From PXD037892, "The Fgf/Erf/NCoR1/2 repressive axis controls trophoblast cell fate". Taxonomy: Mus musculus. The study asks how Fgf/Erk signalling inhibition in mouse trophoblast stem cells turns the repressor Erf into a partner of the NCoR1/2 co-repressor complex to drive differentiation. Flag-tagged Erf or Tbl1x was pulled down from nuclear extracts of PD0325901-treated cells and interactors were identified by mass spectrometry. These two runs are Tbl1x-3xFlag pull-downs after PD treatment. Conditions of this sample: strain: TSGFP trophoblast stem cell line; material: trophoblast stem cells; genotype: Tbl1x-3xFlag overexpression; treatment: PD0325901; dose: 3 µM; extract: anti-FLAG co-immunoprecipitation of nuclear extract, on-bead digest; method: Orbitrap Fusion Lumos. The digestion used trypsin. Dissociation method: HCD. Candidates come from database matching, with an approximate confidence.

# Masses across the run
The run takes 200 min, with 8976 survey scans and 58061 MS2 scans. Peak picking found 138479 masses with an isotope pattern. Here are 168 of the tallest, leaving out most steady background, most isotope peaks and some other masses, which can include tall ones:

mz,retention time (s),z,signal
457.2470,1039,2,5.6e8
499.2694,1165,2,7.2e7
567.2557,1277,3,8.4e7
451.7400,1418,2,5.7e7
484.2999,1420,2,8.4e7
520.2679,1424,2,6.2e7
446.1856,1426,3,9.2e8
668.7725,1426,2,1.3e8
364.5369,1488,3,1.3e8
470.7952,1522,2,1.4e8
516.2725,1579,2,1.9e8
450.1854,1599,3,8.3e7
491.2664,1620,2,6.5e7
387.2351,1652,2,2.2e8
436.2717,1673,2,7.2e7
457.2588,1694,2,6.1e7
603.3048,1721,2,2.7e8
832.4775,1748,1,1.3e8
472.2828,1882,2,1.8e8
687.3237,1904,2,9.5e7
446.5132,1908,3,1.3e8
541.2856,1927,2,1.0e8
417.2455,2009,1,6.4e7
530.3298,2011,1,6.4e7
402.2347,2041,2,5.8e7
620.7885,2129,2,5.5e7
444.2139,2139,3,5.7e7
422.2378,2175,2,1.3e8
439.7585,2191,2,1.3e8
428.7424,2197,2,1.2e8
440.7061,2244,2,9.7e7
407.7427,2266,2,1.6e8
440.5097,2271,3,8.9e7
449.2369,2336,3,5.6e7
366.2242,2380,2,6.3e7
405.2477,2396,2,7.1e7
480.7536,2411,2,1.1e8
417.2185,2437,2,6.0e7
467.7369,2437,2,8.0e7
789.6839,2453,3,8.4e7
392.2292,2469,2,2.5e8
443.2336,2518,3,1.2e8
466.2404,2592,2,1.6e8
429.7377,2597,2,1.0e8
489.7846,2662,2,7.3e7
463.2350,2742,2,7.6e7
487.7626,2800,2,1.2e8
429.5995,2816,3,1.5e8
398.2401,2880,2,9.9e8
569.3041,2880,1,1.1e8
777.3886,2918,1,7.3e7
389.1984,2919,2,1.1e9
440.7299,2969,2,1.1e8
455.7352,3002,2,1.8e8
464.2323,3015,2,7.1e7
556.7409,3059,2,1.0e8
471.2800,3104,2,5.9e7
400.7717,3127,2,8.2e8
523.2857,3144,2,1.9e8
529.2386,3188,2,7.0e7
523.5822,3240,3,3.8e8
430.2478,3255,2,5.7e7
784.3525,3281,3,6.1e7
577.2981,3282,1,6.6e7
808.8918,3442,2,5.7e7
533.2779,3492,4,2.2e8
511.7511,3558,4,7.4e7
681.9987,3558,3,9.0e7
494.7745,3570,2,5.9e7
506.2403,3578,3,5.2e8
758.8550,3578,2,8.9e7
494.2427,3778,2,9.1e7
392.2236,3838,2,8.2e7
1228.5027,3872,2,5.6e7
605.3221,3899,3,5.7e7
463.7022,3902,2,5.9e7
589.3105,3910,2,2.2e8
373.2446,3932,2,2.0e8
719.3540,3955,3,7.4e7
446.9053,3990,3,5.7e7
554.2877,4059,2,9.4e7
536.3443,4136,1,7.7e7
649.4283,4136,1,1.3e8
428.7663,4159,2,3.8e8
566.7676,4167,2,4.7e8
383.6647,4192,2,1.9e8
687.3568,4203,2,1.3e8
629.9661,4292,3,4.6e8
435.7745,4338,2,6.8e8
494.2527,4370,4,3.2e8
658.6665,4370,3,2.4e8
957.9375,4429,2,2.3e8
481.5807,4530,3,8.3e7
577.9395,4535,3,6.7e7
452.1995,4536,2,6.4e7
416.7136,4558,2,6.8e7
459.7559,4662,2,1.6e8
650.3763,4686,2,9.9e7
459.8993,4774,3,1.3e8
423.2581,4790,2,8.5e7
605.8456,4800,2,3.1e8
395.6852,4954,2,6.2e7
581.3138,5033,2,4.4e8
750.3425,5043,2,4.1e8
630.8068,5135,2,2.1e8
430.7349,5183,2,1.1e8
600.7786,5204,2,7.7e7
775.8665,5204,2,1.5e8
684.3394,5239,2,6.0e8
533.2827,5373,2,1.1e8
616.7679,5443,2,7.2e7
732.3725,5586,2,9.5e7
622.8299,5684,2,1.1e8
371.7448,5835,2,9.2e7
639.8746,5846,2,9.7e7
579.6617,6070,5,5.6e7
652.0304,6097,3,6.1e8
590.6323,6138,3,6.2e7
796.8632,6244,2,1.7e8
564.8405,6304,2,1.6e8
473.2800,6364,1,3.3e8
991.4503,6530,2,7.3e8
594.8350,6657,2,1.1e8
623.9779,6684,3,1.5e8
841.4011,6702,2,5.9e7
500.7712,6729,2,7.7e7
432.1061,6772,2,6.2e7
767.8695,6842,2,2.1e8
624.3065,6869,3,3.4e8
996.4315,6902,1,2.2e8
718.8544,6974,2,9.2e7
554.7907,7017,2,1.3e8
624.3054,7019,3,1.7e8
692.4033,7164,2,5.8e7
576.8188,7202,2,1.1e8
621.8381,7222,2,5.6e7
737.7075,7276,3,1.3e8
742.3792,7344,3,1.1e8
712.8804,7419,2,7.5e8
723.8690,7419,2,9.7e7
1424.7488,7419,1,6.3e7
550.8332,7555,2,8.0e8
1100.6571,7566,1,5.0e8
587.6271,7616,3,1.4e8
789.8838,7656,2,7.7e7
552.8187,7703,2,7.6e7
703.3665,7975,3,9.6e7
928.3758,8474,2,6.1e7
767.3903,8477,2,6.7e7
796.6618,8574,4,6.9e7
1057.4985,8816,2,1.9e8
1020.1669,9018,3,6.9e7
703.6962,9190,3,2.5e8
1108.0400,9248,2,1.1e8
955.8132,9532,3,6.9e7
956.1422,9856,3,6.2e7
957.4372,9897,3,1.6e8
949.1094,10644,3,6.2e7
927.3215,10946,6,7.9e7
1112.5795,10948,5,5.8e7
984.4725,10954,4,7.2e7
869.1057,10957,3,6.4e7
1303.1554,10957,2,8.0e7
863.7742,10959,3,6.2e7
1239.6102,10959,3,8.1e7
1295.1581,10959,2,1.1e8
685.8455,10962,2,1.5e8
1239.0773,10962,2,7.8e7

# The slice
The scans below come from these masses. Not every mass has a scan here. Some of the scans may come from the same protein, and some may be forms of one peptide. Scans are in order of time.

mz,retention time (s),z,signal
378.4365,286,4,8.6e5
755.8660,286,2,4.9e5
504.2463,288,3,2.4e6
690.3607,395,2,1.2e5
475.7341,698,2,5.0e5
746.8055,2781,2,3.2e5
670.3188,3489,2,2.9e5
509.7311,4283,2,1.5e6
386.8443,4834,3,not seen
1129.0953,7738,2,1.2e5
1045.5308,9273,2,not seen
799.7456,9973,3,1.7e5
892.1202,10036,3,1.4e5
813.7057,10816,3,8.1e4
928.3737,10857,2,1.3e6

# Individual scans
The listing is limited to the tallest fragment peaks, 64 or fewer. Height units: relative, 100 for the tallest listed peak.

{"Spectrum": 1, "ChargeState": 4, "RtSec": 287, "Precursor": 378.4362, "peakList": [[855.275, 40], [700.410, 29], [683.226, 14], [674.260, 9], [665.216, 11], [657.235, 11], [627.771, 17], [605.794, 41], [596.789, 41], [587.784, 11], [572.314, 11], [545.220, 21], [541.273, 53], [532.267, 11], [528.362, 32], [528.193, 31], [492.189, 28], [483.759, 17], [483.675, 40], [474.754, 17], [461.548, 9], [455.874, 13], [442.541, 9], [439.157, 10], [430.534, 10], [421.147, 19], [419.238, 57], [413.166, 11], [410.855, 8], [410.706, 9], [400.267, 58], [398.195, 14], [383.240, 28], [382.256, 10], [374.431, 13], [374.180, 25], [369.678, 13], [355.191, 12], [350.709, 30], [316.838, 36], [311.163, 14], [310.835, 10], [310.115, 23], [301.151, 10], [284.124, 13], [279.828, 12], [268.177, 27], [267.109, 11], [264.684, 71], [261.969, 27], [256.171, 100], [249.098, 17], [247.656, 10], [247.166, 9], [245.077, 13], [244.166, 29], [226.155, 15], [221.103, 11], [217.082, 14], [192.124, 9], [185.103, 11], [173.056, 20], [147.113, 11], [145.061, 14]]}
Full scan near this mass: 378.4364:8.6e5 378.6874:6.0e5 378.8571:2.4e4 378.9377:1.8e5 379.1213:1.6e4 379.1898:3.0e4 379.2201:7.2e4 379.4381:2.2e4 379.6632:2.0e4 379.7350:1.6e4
Best match: KGDEDEHGDKRPK (very high, 99%)
Fragment assignments:
y1 147.113
y2 244.166
y3 400.267
y4 528.362
y4++ 264.684
y6 700.410
y6++ 350.709
y7++ 419.238
y7+++ 279.828
y8++ 483.759
y9++ 541.273
y10++ 605.794
y11+++ 442.541
y12+++ 461.548
b3 301.151
b5 545.220
b6 674.260
b9++ 492.189
y2-H2O 226.155
y3-H2O 382.256
y3-NH3 383.240
y3-NH3++ 192.124
y4-NH3++ 256.171
y8-H2O++ 474.754
y9-H2O++ 532.267
y10-H2O++ 596.789
b3-NH3 284.124
b4-NH3 413.166
b5-NH3 528.193
b6-NH3 657.235
b9-NH3++ 483.675
precursor-NH3++++ 374.180
int. GD-CO 145.061
int. GD 173.056
int. DE-CO 217.082
int. DE 245.077
int. EH-H2O 249.098
int. EH 267.109
int. HGD 310.115
int. DEHG 439.157
precursor-NH3++++ M+1 374.431

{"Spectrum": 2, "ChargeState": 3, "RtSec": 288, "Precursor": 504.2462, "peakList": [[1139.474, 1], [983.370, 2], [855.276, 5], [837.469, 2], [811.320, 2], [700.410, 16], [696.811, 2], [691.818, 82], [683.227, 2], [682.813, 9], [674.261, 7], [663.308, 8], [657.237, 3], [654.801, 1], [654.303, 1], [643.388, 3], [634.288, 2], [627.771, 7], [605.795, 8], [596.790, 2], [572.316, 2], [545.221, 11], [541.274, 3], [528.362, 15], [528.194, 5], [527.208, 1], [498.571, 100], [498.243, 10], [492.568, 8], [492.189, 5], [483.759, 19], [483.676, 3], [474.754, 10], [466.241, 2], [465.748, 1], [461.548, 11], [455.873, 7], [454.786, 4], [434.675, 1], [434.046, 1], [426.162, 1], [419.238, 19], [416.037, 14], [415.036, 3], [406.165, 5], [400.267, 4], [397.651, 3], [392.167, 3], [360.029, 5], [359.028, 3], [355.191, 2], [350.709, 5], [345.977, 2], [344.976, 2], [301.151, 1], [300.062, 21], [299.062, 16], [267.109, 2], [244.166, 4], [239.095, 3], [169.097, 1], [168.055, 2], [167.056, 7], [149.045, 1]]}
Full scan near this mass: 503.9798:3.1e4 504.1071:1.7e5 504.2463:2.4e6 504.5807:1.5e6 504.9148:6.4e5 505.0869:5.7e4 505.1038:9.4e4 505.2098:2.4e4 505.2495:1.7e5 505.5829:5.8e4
The same neutral mass as scan 1, at another charge and at about the same time. The peaks in common include scan 1's y4, y6, y6++, y7++, y8++, y9++, y10++ and y12+++.
Best match: KGDEDEHGDKRPK (very high, 99%)
Fragment assignments:
y2 244.166
y3 400.267
y4 528.362
y5 643.388
y6 700.410
y6++ 350.709
y7 837.469
y7++ 419.238
y8++ 483.759
y9++ 541.274
y10++ 605.795
y11++ 663.308
y12++ 691.818
y12+++ 461.548
b3 301.151
b5 545.221
b6 674.261
b7 811.320
b7++ 406.165
b8++ 434.675
b9 983.370
b9++ 492.189
b11++ 634.288
b12++ 682.813
y8-H2O++ 474.754
y10-H2O++ 596.790
y11-H2O++ 654.303
y11-NH3++ 654.801
b2-NH3 169.097
b5-H2O 527.208
b5-NH3 528.194
b6-NH3 657.237
b7-NH3++ 397.651
b8-NH3++ 426.162
b9-NH3++ 483.676
precursor-H2O+++ 498.243
precursor-NH3+++ 498.571
int. EH 267.109

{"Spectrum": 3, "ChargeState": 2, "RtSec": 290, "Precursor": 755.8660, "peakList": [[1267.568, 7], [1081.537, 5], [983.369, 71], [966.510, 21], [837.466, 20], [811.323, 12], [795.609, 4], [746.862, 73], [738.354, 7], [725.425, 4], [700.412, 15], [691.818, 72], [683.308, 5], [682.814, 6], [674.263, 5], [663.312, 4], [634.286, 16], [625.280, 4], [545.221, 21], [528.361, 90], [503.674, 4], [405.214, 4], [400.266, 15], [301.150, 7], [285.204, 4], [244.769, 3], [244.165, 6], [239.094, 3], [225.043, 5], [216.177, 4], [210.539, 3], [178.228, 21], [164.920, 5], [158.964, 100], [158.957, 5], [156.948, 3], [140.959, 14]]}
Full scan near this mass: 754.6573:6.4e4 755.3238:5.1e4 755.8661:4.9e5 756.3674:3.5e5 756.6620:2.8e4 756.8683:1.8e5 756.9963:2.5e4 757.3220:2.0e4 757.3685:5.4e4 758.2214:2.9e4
Same neutral mass as scan 2, in a different charge state and at about the same time. Recurring here: that scan's b12++, y2, y3, y4, y6, y7, y11++ and y12++.
Best match: KGDEDEHGDKRPK (very high, 99%)
Fragment assignments:
y2 244.165
y3 400.266
y4 528.361
y6 700.412
y7 837.466
y8 966.510
y9 1081.537
y11++ 663.312
y12++ 691.818
b3 301.150
b5 545.221
b6 674.263
b7 811.323
b9 983.369
b11 1267.568
b11++ 634.286
b12++ 682.814
y12-NH3++ 683.308
b11-H2O++ 625.280
precursor-H2O++ 746.862
int. KR 285.204

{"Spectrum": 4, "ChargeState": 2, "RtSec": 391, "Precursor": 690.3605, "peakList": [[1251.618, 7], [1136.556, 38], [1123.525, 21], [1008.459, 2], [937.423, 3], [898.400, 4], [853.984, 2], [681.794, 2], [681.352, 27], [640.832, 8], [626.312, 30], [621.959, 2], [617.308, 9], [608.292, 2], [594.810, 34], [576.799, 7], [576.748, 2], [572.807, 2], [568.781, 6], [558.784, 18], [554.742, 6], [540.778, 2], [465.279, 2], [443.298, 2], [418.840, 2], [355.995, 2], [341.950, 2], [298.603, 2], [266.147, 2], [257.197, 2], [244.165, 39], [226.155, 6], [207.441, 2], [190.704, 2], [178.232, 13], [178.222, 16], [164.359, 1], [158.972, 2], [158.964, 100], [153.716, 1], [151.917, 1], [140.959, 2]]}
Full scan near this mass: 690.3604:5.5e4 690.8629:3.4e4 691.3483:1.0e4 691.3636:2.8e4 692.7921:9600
Best match: KKAEEEAEAKPK with a sodium ion in place of a proton (+21.982 Da) (unlocalised) (high, 90%)
Fragment assignments:
y2 244.165
y4 443.298
y10 1123.525
y11 1251.618
y11++ 626.312
b2 257.197
b8 937.423
b9 1008.459
b10 1136.556
b10++ 568.781
b11++ 617.308
y2-H2O 226.155
precursor-H2O++ 681.352

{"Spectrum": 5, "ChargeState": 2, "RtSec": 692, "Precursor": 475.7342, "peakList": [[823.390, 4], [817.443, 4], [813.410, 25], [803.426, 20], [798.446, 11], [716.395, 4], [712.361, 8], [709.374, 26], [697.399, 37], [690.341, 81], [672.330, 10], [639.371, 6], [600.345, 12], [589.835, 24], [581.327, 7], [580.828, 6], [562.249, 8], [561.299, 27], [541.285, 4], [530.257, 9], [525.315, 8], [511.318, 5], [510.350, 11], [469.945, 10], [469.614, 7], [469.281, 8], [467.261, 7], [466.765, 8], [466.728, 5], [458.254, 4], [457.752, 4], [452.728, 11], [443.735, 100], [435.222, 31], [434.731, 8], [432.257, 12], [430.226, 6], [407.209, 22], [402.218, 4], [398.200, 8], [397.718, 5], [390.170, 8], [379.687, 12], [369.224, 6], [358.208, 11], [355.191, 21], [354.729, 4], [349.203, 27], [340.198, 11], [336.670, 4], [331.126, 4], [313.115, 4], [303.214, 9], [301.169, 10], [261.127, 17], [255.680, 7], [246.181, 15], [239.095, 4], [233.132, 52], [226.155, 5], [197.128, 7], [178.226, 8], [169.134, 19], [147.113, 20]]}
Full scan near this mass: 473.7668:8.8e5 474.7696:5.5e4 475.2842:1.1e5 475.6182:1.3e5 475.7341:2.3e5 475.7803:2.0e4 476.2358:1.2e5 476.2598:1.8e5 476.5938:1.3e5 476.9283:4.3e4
Best match: M[+15.9949]LEEERK (very high, 99%)
Fragment assignments:
y1 147.113
y2 303.214
y3 432.257
y4 561.299
y5 690.341
y6 803.426
y6++ 402.218
b2 261.127
b3 390.170
y5-H2O 672.330
y5-H2O++ 336.670
b2-CH4SO 197.128
a2 233.132
precursor-CH4SO++ 443.735
precursor-H2O++ 466.728

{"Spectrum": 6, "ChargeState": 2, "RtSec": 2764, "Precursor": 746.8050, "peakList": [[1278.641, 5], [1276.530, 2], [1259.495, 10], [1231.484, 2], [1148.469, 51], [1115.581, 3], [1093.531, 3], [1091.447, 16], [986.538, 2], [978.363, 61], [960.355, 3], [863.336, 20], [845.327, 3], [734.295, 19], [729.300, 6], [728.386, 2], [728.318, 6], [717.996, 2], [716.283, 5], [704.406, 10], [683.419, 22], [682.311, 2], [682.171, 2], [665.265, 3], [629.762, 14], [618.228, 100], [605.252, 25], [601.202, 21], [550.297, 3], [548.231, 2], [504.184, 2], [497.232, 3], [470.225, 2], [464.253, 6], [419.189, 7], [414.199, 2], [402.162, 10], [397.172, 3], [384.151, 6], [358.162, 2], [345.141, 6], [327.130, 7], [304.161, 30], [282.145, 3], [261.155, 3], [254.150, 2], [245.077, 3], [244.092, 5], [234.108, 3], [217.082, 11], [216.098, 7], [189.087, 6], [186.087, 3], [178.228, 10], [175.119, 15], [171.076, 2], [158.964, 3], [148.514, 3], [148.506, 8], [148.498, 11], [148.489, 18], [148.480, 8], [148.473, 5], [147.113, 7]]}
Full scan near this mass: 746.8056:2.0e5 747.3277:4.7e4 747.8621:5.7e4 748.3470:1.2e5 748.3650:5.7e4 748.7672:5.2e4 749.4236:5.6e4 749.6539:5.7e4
Best match: TDQGLDEEGEDER (very high, 99%)
Fragment assignments:
y1 175.119
y2 304.161
y3 419.189
y4 548.231
y5 605.252
y6 734.295
y7 863.336
y8 978.363
y9 1091.447
y10 1148.469
y11 1276.530
b2 217.082
b3 345.141
b4 402.162
y6-H2O 716.283
y7-H2O 845.327
y8-H2O 960.355
y11-NH3 1259.495
y11-H2O++ 629.762
b3-H2O 327.130
b4-H2O 384.151
b5-H2O 497.232
a2 189.087
int. QG 186.087
int. DQ-CO 216.098
int. DQ 244.092
int. DE 245.077
int. LDE 358.162
int. DQGL 414.199

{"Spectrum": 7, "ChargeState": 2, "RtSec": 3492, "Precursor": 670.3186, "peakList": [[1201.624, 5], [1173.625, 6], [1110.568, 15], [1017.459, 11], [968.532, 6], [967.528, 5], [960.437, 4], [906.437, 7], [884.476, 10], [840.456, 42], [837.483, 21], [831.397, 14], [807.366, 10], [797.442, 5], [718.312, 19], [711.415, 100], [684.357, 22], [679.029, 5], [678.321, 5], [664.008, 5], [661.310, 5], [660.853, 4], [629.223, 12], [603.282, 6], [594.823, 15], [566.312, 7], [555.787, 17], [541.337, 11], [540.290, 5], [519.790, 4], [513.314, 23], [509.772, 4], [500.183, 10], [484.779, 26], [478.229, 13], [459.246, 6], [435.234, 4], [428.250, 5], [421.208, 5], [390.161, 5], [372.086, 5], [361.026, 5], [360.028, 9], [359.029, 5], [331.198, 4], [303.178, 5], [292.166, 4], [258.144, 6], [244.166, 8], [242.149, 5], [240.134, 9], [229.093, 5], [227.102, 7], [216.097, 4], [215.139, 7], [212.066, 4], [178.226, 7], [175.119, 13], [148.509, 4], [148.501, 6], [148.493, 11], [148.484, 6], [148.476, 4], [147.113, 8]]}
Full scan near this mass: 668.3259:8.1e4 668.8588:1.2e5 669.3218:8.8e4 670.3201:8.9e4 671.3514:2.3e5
Best match: C[+47.9847]GYKEPTPIQR (high, 90%)
Fragment assignments:
y1 175.119
y2 303.178
y4 513.314
y6 711.415
y7 840.456
y8++ 484.779
y9++ 566.312
y10++ 594.823
b3 372.086
b4 500.183
b5 629.223
precursor-H2O++ 661.310
int. EP 227.102
int. KE-H2O 240.134
int. IQ 242.149
int. KE 258.144
int. YK 292.166
int. YKE 421.208
int. GYKE 478.229

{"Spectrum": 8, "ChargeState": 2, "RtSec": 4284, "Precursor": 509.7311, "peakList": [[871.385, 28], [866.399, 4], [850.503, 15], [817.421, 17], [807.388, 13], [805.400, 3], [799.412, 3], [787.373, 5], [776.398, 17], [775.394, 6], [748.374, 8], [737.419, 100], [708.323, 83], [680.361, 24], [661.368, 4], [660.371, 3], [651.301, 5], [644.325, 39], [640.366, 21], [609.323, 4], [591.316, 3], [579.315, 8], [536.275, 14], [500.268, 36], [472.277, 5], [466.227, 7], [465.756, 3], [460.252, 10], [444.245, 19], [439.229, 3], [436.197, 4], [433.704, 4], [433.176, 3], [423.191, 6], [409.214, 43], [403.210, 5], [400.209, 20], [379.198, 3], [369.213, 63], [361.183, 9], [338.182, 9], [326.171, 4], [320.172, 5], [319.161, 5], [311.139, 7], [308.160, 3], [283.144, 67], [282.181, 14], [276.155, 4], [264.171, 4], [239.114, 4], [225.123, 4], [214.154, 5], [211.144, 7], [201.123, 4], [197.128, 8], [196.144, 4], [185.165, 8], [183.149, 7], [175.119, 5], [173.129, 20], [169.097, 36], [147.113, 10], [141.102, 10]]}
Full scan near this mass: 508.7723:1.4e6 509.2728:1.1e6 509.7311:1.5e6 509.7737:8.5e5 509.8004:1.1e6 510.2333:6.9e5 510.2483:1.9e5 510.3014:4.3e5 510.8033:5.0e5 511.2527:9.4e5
Best match: FYGDLM[+15.9949]EK (very high, 99%)
Fragment assignments:
y1 147.113
y2 276.155
y3 423.191
y4 536.275
y5 651.301
y6 708.323
y7 871.385
y7++ 436.197
b2 311.139
y4-CH4SO 472.277
y6-CH4SO 644.325
y7-CH4SO 807.388
a2 283.144
int. GDLM[+15.9949] 433.176
Another precursor seems to contribute: SLHTLFGDK/2 at m/z 509.27, with b2 201.123, y3 319.161, b3 338.182, b4 439.229, y4 466.227, y5 579.315, y6 680.361, y7 817.421

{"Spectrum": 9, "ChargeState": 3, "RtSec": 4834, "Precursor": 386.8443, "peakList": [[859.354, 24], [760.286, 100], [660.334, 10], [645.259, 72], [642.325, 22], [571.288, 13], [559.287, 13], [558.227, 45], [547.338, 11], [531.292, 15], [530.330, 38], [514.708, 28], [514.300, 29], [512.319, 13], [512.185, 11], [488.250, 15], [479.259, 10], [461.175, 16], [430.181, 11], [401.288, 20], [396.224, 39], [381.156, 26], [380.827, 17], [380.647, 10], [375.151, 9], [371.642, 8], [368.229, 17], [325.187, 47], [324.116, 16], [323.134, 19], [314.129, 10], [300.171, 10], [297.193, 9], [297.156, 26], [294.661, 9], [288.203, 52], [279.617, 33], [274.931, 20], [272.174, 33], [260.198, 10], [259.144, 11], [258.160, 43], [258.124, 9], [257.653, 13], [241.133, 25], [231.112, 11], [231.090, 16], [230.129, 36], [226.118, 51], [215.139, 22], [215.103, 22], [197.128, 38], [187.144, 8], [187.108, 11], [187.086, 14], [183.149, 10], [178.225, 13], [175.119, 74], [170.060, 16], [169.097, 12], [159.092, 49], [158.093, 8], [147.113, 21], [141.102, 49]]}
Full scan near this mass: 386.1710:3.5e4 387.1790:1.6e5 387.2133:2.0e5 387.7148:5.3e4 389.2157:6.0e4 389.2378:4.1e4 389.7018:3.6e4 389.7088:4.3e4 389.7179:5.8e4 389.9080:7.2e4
Best match: IWVDSPHC[+45.9877]R (very high, 99%)
Fragment assignments:
y1 175.119
y2 324.116
y3 461.175
y3++ 231.090
y4 558.227
y4++ 279.617
y5 645.259
y5++ 323.134
y6 760.286
y6++ 380.647
y7 859.354
y7++ 430.181
b2 300.171
y1-NH3 158.093
y5-H2O++ 314.129
y6-H2O++ 371.642
y8-NH3++ 514.708
a2 272.174
imm W 159.092

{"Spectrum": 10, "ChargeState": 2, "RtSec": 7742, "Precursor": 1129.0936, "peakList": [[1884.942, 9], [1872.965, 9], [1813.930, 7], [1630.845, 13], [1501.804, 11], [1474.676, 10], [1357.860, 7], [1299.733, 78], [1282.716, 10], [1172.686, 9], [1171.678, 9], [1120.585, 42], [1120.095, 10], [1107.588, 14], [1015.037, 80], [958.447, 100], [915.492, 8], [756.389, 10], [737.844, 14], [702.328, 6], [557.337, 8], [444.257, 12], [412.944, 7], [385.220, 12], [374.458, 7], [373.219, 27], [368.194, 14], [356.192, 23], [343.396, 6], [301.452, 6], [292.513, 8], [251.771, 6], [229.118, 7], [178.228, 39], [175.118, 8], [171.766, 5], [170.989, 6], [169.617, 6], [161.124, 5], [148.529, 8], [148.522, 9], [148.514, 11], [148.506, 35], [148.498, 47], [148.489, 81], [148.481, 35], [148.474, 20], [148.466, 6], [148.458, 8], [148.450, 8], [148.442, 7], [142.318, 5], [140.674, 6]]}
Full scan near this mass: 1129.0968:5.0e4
Best match: IDRIEESDQGPYAIILAPTR (very high, 99%)
Fragment assignments:
y1 175.118
y3 373.219
y4 444.257
y5 557.337
y11 1171.678
y12 1299.733
y14 1501.804
y15 1630.845
y17 1872.965
y18++ 1015.037
b2 229.118
b3 385.220
b6 756.389
b8 958.447
b12++ 702.328
b13 1474.676
b13++ 737.844
b16 1813.930
y3-NH3 356.192
y12-NH3 1282.716
b3-NH3 368.194
precursor-H2O++ 1120.095
precursor-NH3++ 1120.585
y11 M+1 1172.686

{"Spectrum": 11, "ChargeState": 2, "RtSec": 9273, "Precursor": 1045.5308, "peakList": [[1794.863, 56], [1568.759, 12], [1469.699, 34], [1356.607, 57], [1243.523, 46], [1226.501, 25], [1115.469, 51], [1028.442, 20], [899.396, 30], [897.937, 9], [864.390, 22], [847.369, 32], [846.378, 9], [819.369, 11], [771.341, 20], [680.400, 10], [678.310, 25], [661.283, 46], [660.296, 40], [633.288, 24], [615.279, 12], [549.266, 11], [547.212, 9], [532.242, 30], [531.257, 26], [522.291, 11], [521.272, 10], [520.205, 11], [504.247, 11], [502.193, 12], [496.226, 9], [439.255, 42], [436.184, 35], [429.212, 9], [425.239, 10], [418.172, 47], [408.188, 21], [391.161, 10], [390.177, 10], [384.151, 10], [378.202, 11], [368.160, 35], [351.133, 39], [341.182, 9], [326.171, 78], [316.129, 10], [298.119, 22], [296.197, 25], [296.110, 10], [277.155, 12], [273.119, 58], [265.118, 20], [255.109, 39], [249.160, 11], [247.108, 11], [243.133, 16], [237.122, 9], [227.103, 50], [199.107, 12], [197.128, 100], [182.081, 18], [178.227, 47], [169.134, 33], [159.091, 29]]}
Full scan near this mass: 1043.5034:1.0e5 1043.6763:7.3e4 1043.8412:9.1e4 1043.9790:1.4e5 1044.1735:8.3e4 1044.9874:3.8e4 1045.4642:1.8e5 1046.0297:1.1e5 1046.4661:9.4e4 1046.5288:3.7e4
Best match: VPVPEVLLQSEGATSSSIC[+45.9877]K (very high, 99%)
Fragment assignments:
y2 296.110
y4 496.226
y7 771.341
y9 899.396
y10 1028.442
y11 1115.469
y12 1243.523
y13 1356.607
y14 1469.699
y15 1568.759
y17 1794.863
y17++ 897.937
b2 197.128
b3 296.197
b5 522.291
y12-NH3 1226.501
a2 169.134
int. VPE 326.171
int. VPEV 425.239
int. PEVL 439.255
int. PEVLLQ 680.400

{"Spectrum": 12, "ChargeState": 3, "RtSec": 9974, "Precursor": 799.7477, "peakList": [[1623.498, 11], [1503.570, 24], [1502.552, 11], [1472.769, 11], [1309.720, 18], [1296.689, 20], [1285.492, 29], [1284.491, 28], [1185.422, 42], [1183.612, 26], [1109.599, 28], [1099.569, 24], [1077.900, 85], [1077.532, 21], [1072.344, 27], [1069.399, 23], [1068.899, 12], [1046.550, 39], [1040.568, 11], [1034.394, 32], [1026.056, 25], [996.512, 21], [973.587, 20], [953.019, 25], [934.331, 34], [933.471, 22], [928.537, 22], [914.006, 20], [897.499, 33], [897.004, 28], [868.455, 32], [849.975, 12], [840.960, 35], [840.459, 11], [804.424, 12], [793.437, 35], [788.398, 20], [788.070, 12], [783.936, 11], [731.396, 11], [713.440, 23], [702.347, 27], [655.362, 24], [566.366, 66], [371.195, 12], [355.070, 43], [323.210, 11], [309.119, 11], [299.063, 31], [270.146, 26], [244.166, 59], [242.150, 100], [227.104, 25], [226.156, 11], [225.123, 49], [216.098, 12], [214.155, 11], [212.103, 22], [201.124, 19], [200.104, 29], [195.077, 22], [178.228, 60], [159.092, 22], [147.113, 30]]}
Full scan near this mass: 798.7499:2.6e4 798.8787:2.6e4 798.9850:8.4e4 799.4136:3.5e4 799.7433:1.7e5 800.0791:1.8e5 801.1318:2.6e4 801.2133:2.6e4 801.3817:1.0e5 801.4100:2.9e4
Best match: NPNNMQILYTVLQHSSELAPK (very high, 99%)
Fragment assignments:
y1 147.113
y2 244.166
y7 731.396
y8 868.455
y9 996.512
y10 1109.599
y12 1309.720
y12++ 655.362
y13 1472.769
y14++ 793.437
y15++ 849.975
y16++ 914.006
b2 212.103
b19++ 1077.532
y2-H2O 226.156
b2-NH3 195.077
b3-NH3 309.119

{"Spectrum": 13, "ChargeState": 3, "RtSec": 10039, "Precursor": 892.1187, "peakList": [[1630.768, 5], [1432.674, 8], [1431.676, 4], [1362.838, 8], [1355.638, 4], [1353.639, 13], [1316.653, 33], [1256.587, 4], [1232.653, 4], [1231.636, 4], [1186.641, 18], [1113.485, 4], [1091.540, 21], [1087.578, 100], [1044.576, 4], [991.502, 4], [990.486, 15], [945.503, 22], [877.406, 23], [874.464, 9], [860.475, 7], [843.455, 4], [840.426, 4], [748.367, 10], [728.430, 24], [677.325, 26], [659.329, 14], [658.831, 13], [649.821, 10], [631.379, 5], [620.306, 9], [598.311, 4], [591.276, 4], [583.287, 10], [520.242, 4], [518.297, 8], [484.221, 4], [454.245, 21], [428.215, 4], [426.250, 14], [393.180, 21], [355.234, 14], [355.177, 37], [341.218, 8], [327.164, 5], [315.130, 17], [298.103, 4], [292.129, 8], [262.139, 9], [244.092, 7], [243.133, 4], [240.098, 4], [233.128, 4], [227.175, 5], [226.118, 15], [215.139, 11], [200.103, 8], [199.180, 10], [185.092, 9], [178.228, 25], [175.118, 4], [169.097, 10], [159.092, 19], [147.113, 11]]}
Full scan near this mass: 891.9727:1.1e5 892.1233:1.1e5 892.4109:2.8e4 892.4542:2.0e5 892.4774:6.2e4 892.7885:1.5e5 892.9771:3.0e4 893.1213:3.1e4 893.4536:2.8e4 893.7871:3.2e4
Best match: LLQYLDQAVAQDPQTLEQNIMDK (very high, 99%)
Fragment assignments:
y1 147.113
y2 262.139
y3 393.180
y5 620.306
y6 748.367
y7 877.406
y8 990.486
y9 1091.540
y11 1316.653
y11++ 658.831
y12 1431.676
y14 1630.768
b2 227.175
b3 355.234
b4 518.297
b5 631.379
b7 874.464
b8 945.503
b9 1044.576
y11-H2O++ 649.821
a2 199.180
int. DQA 315.130
int. PQT 327.164
int. LDQA 428.215
int. QYLD 520.242
y11++ M+1 659.329

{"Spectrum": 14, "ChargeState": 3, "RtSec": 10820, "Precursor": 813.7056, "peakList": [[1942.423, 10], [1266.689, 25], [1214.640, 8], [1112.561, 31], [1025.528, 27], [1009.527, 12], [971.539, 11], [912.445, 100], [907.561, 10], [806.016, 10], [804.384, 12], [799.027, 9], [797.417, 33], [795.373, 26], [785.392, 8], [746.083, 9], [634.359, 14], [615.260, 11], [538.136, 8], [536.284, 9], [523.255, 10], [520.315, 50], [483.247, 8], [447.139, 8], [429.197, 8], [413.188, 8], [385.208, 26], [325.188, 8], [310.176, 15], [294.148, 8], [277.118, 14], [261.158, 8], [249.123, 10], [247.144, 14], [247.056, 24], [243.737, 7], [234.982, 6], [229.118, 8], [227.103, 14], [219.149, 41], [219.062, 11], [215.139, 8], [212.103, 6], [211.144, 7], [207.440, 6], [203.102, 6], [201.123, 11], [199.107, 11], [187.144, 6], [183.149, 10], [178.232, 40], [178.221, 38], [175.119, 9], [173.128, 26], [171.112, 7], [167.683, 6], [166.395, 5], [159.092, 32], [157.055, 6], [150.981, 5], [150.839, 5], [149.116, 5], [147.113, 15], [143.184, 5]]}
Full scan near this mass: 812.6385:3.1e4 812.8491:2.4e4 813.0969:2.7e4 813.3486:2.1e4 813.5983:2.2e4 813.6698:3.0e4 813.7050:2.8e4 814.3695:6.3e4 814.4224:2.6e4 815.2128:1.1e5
Best match: FVFEWDASEDTSIDYNPLYK (very high, 99%)
Fragment assignments:
y1 147.113
y2 310.176
y4 520.315
y5 634.359
y6 797.417
y7 912.445
y8 1025.528
y9 1112.561
b2 247.144
b4 523.255
a2 219.149
int. NPL 325.188
imm W 159.092

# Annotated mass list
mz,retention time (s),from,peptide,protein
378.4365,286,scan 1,KGDEDEHGDKRPK,Ddx23
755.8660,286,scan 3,KGDEDEHGDKRPK,Ddx23
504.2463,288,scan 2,KGDEDEHGDKRPK,Ddx23
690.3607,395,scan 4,"KKAEEEAEAKPK and a sodium ion in place of a proton (+21.982 Da), position not fixed by the fragments",Ddx23
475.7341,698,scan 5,M[+15.9949]LEEERK,Ddx23
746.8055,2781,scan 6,TDQGLDEEGEDER,Ints1
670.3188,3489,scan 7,C[+47.9847]GYKEPTPIQR,Ddx23
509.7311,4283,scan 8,FYGDLM[+15.9949]EK,Ddx23
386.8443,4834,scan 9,IWVDSPHC[+45.9877]R,Ints1
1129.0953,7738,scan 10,IDRIEESDQGPYAIILAPTR,Ddx23
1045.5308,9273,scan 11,VPVPEVLLQSEGATSSSIC[+45.9877]K,Ints1
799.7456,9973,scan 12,NPNNMQILYTVLQHSSELAPK,Ints1
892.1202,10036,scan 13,LLQYLDQAVAQDPQTLEQNIMDK,Ints1
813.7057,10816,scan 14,FVFEWDASEDTSIDYNPLYK,Ddx23
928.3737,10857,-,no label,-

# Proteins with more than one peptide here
- Scans 1, 2, 3, 4, 5, 7, 8, 10 and 14: 7 peptides of Probable ATP-dependent RNA helicase DDX23 (Ddx23, D3Z0M9). These scans cover residues 125-137, 150-161, 186-192, 271-290, 318-325, 408-418 and 458-477 of its 819 residues.
- Scans 6, 9, 11, 12 and 13: 5 peptides of Integrator complex subunit 1 (Ints1, Q6P4S8). These scans cover residues 239-247, 457-477, 1263-1285, 1820-1839 and 2019-2031 of its 2195 residues.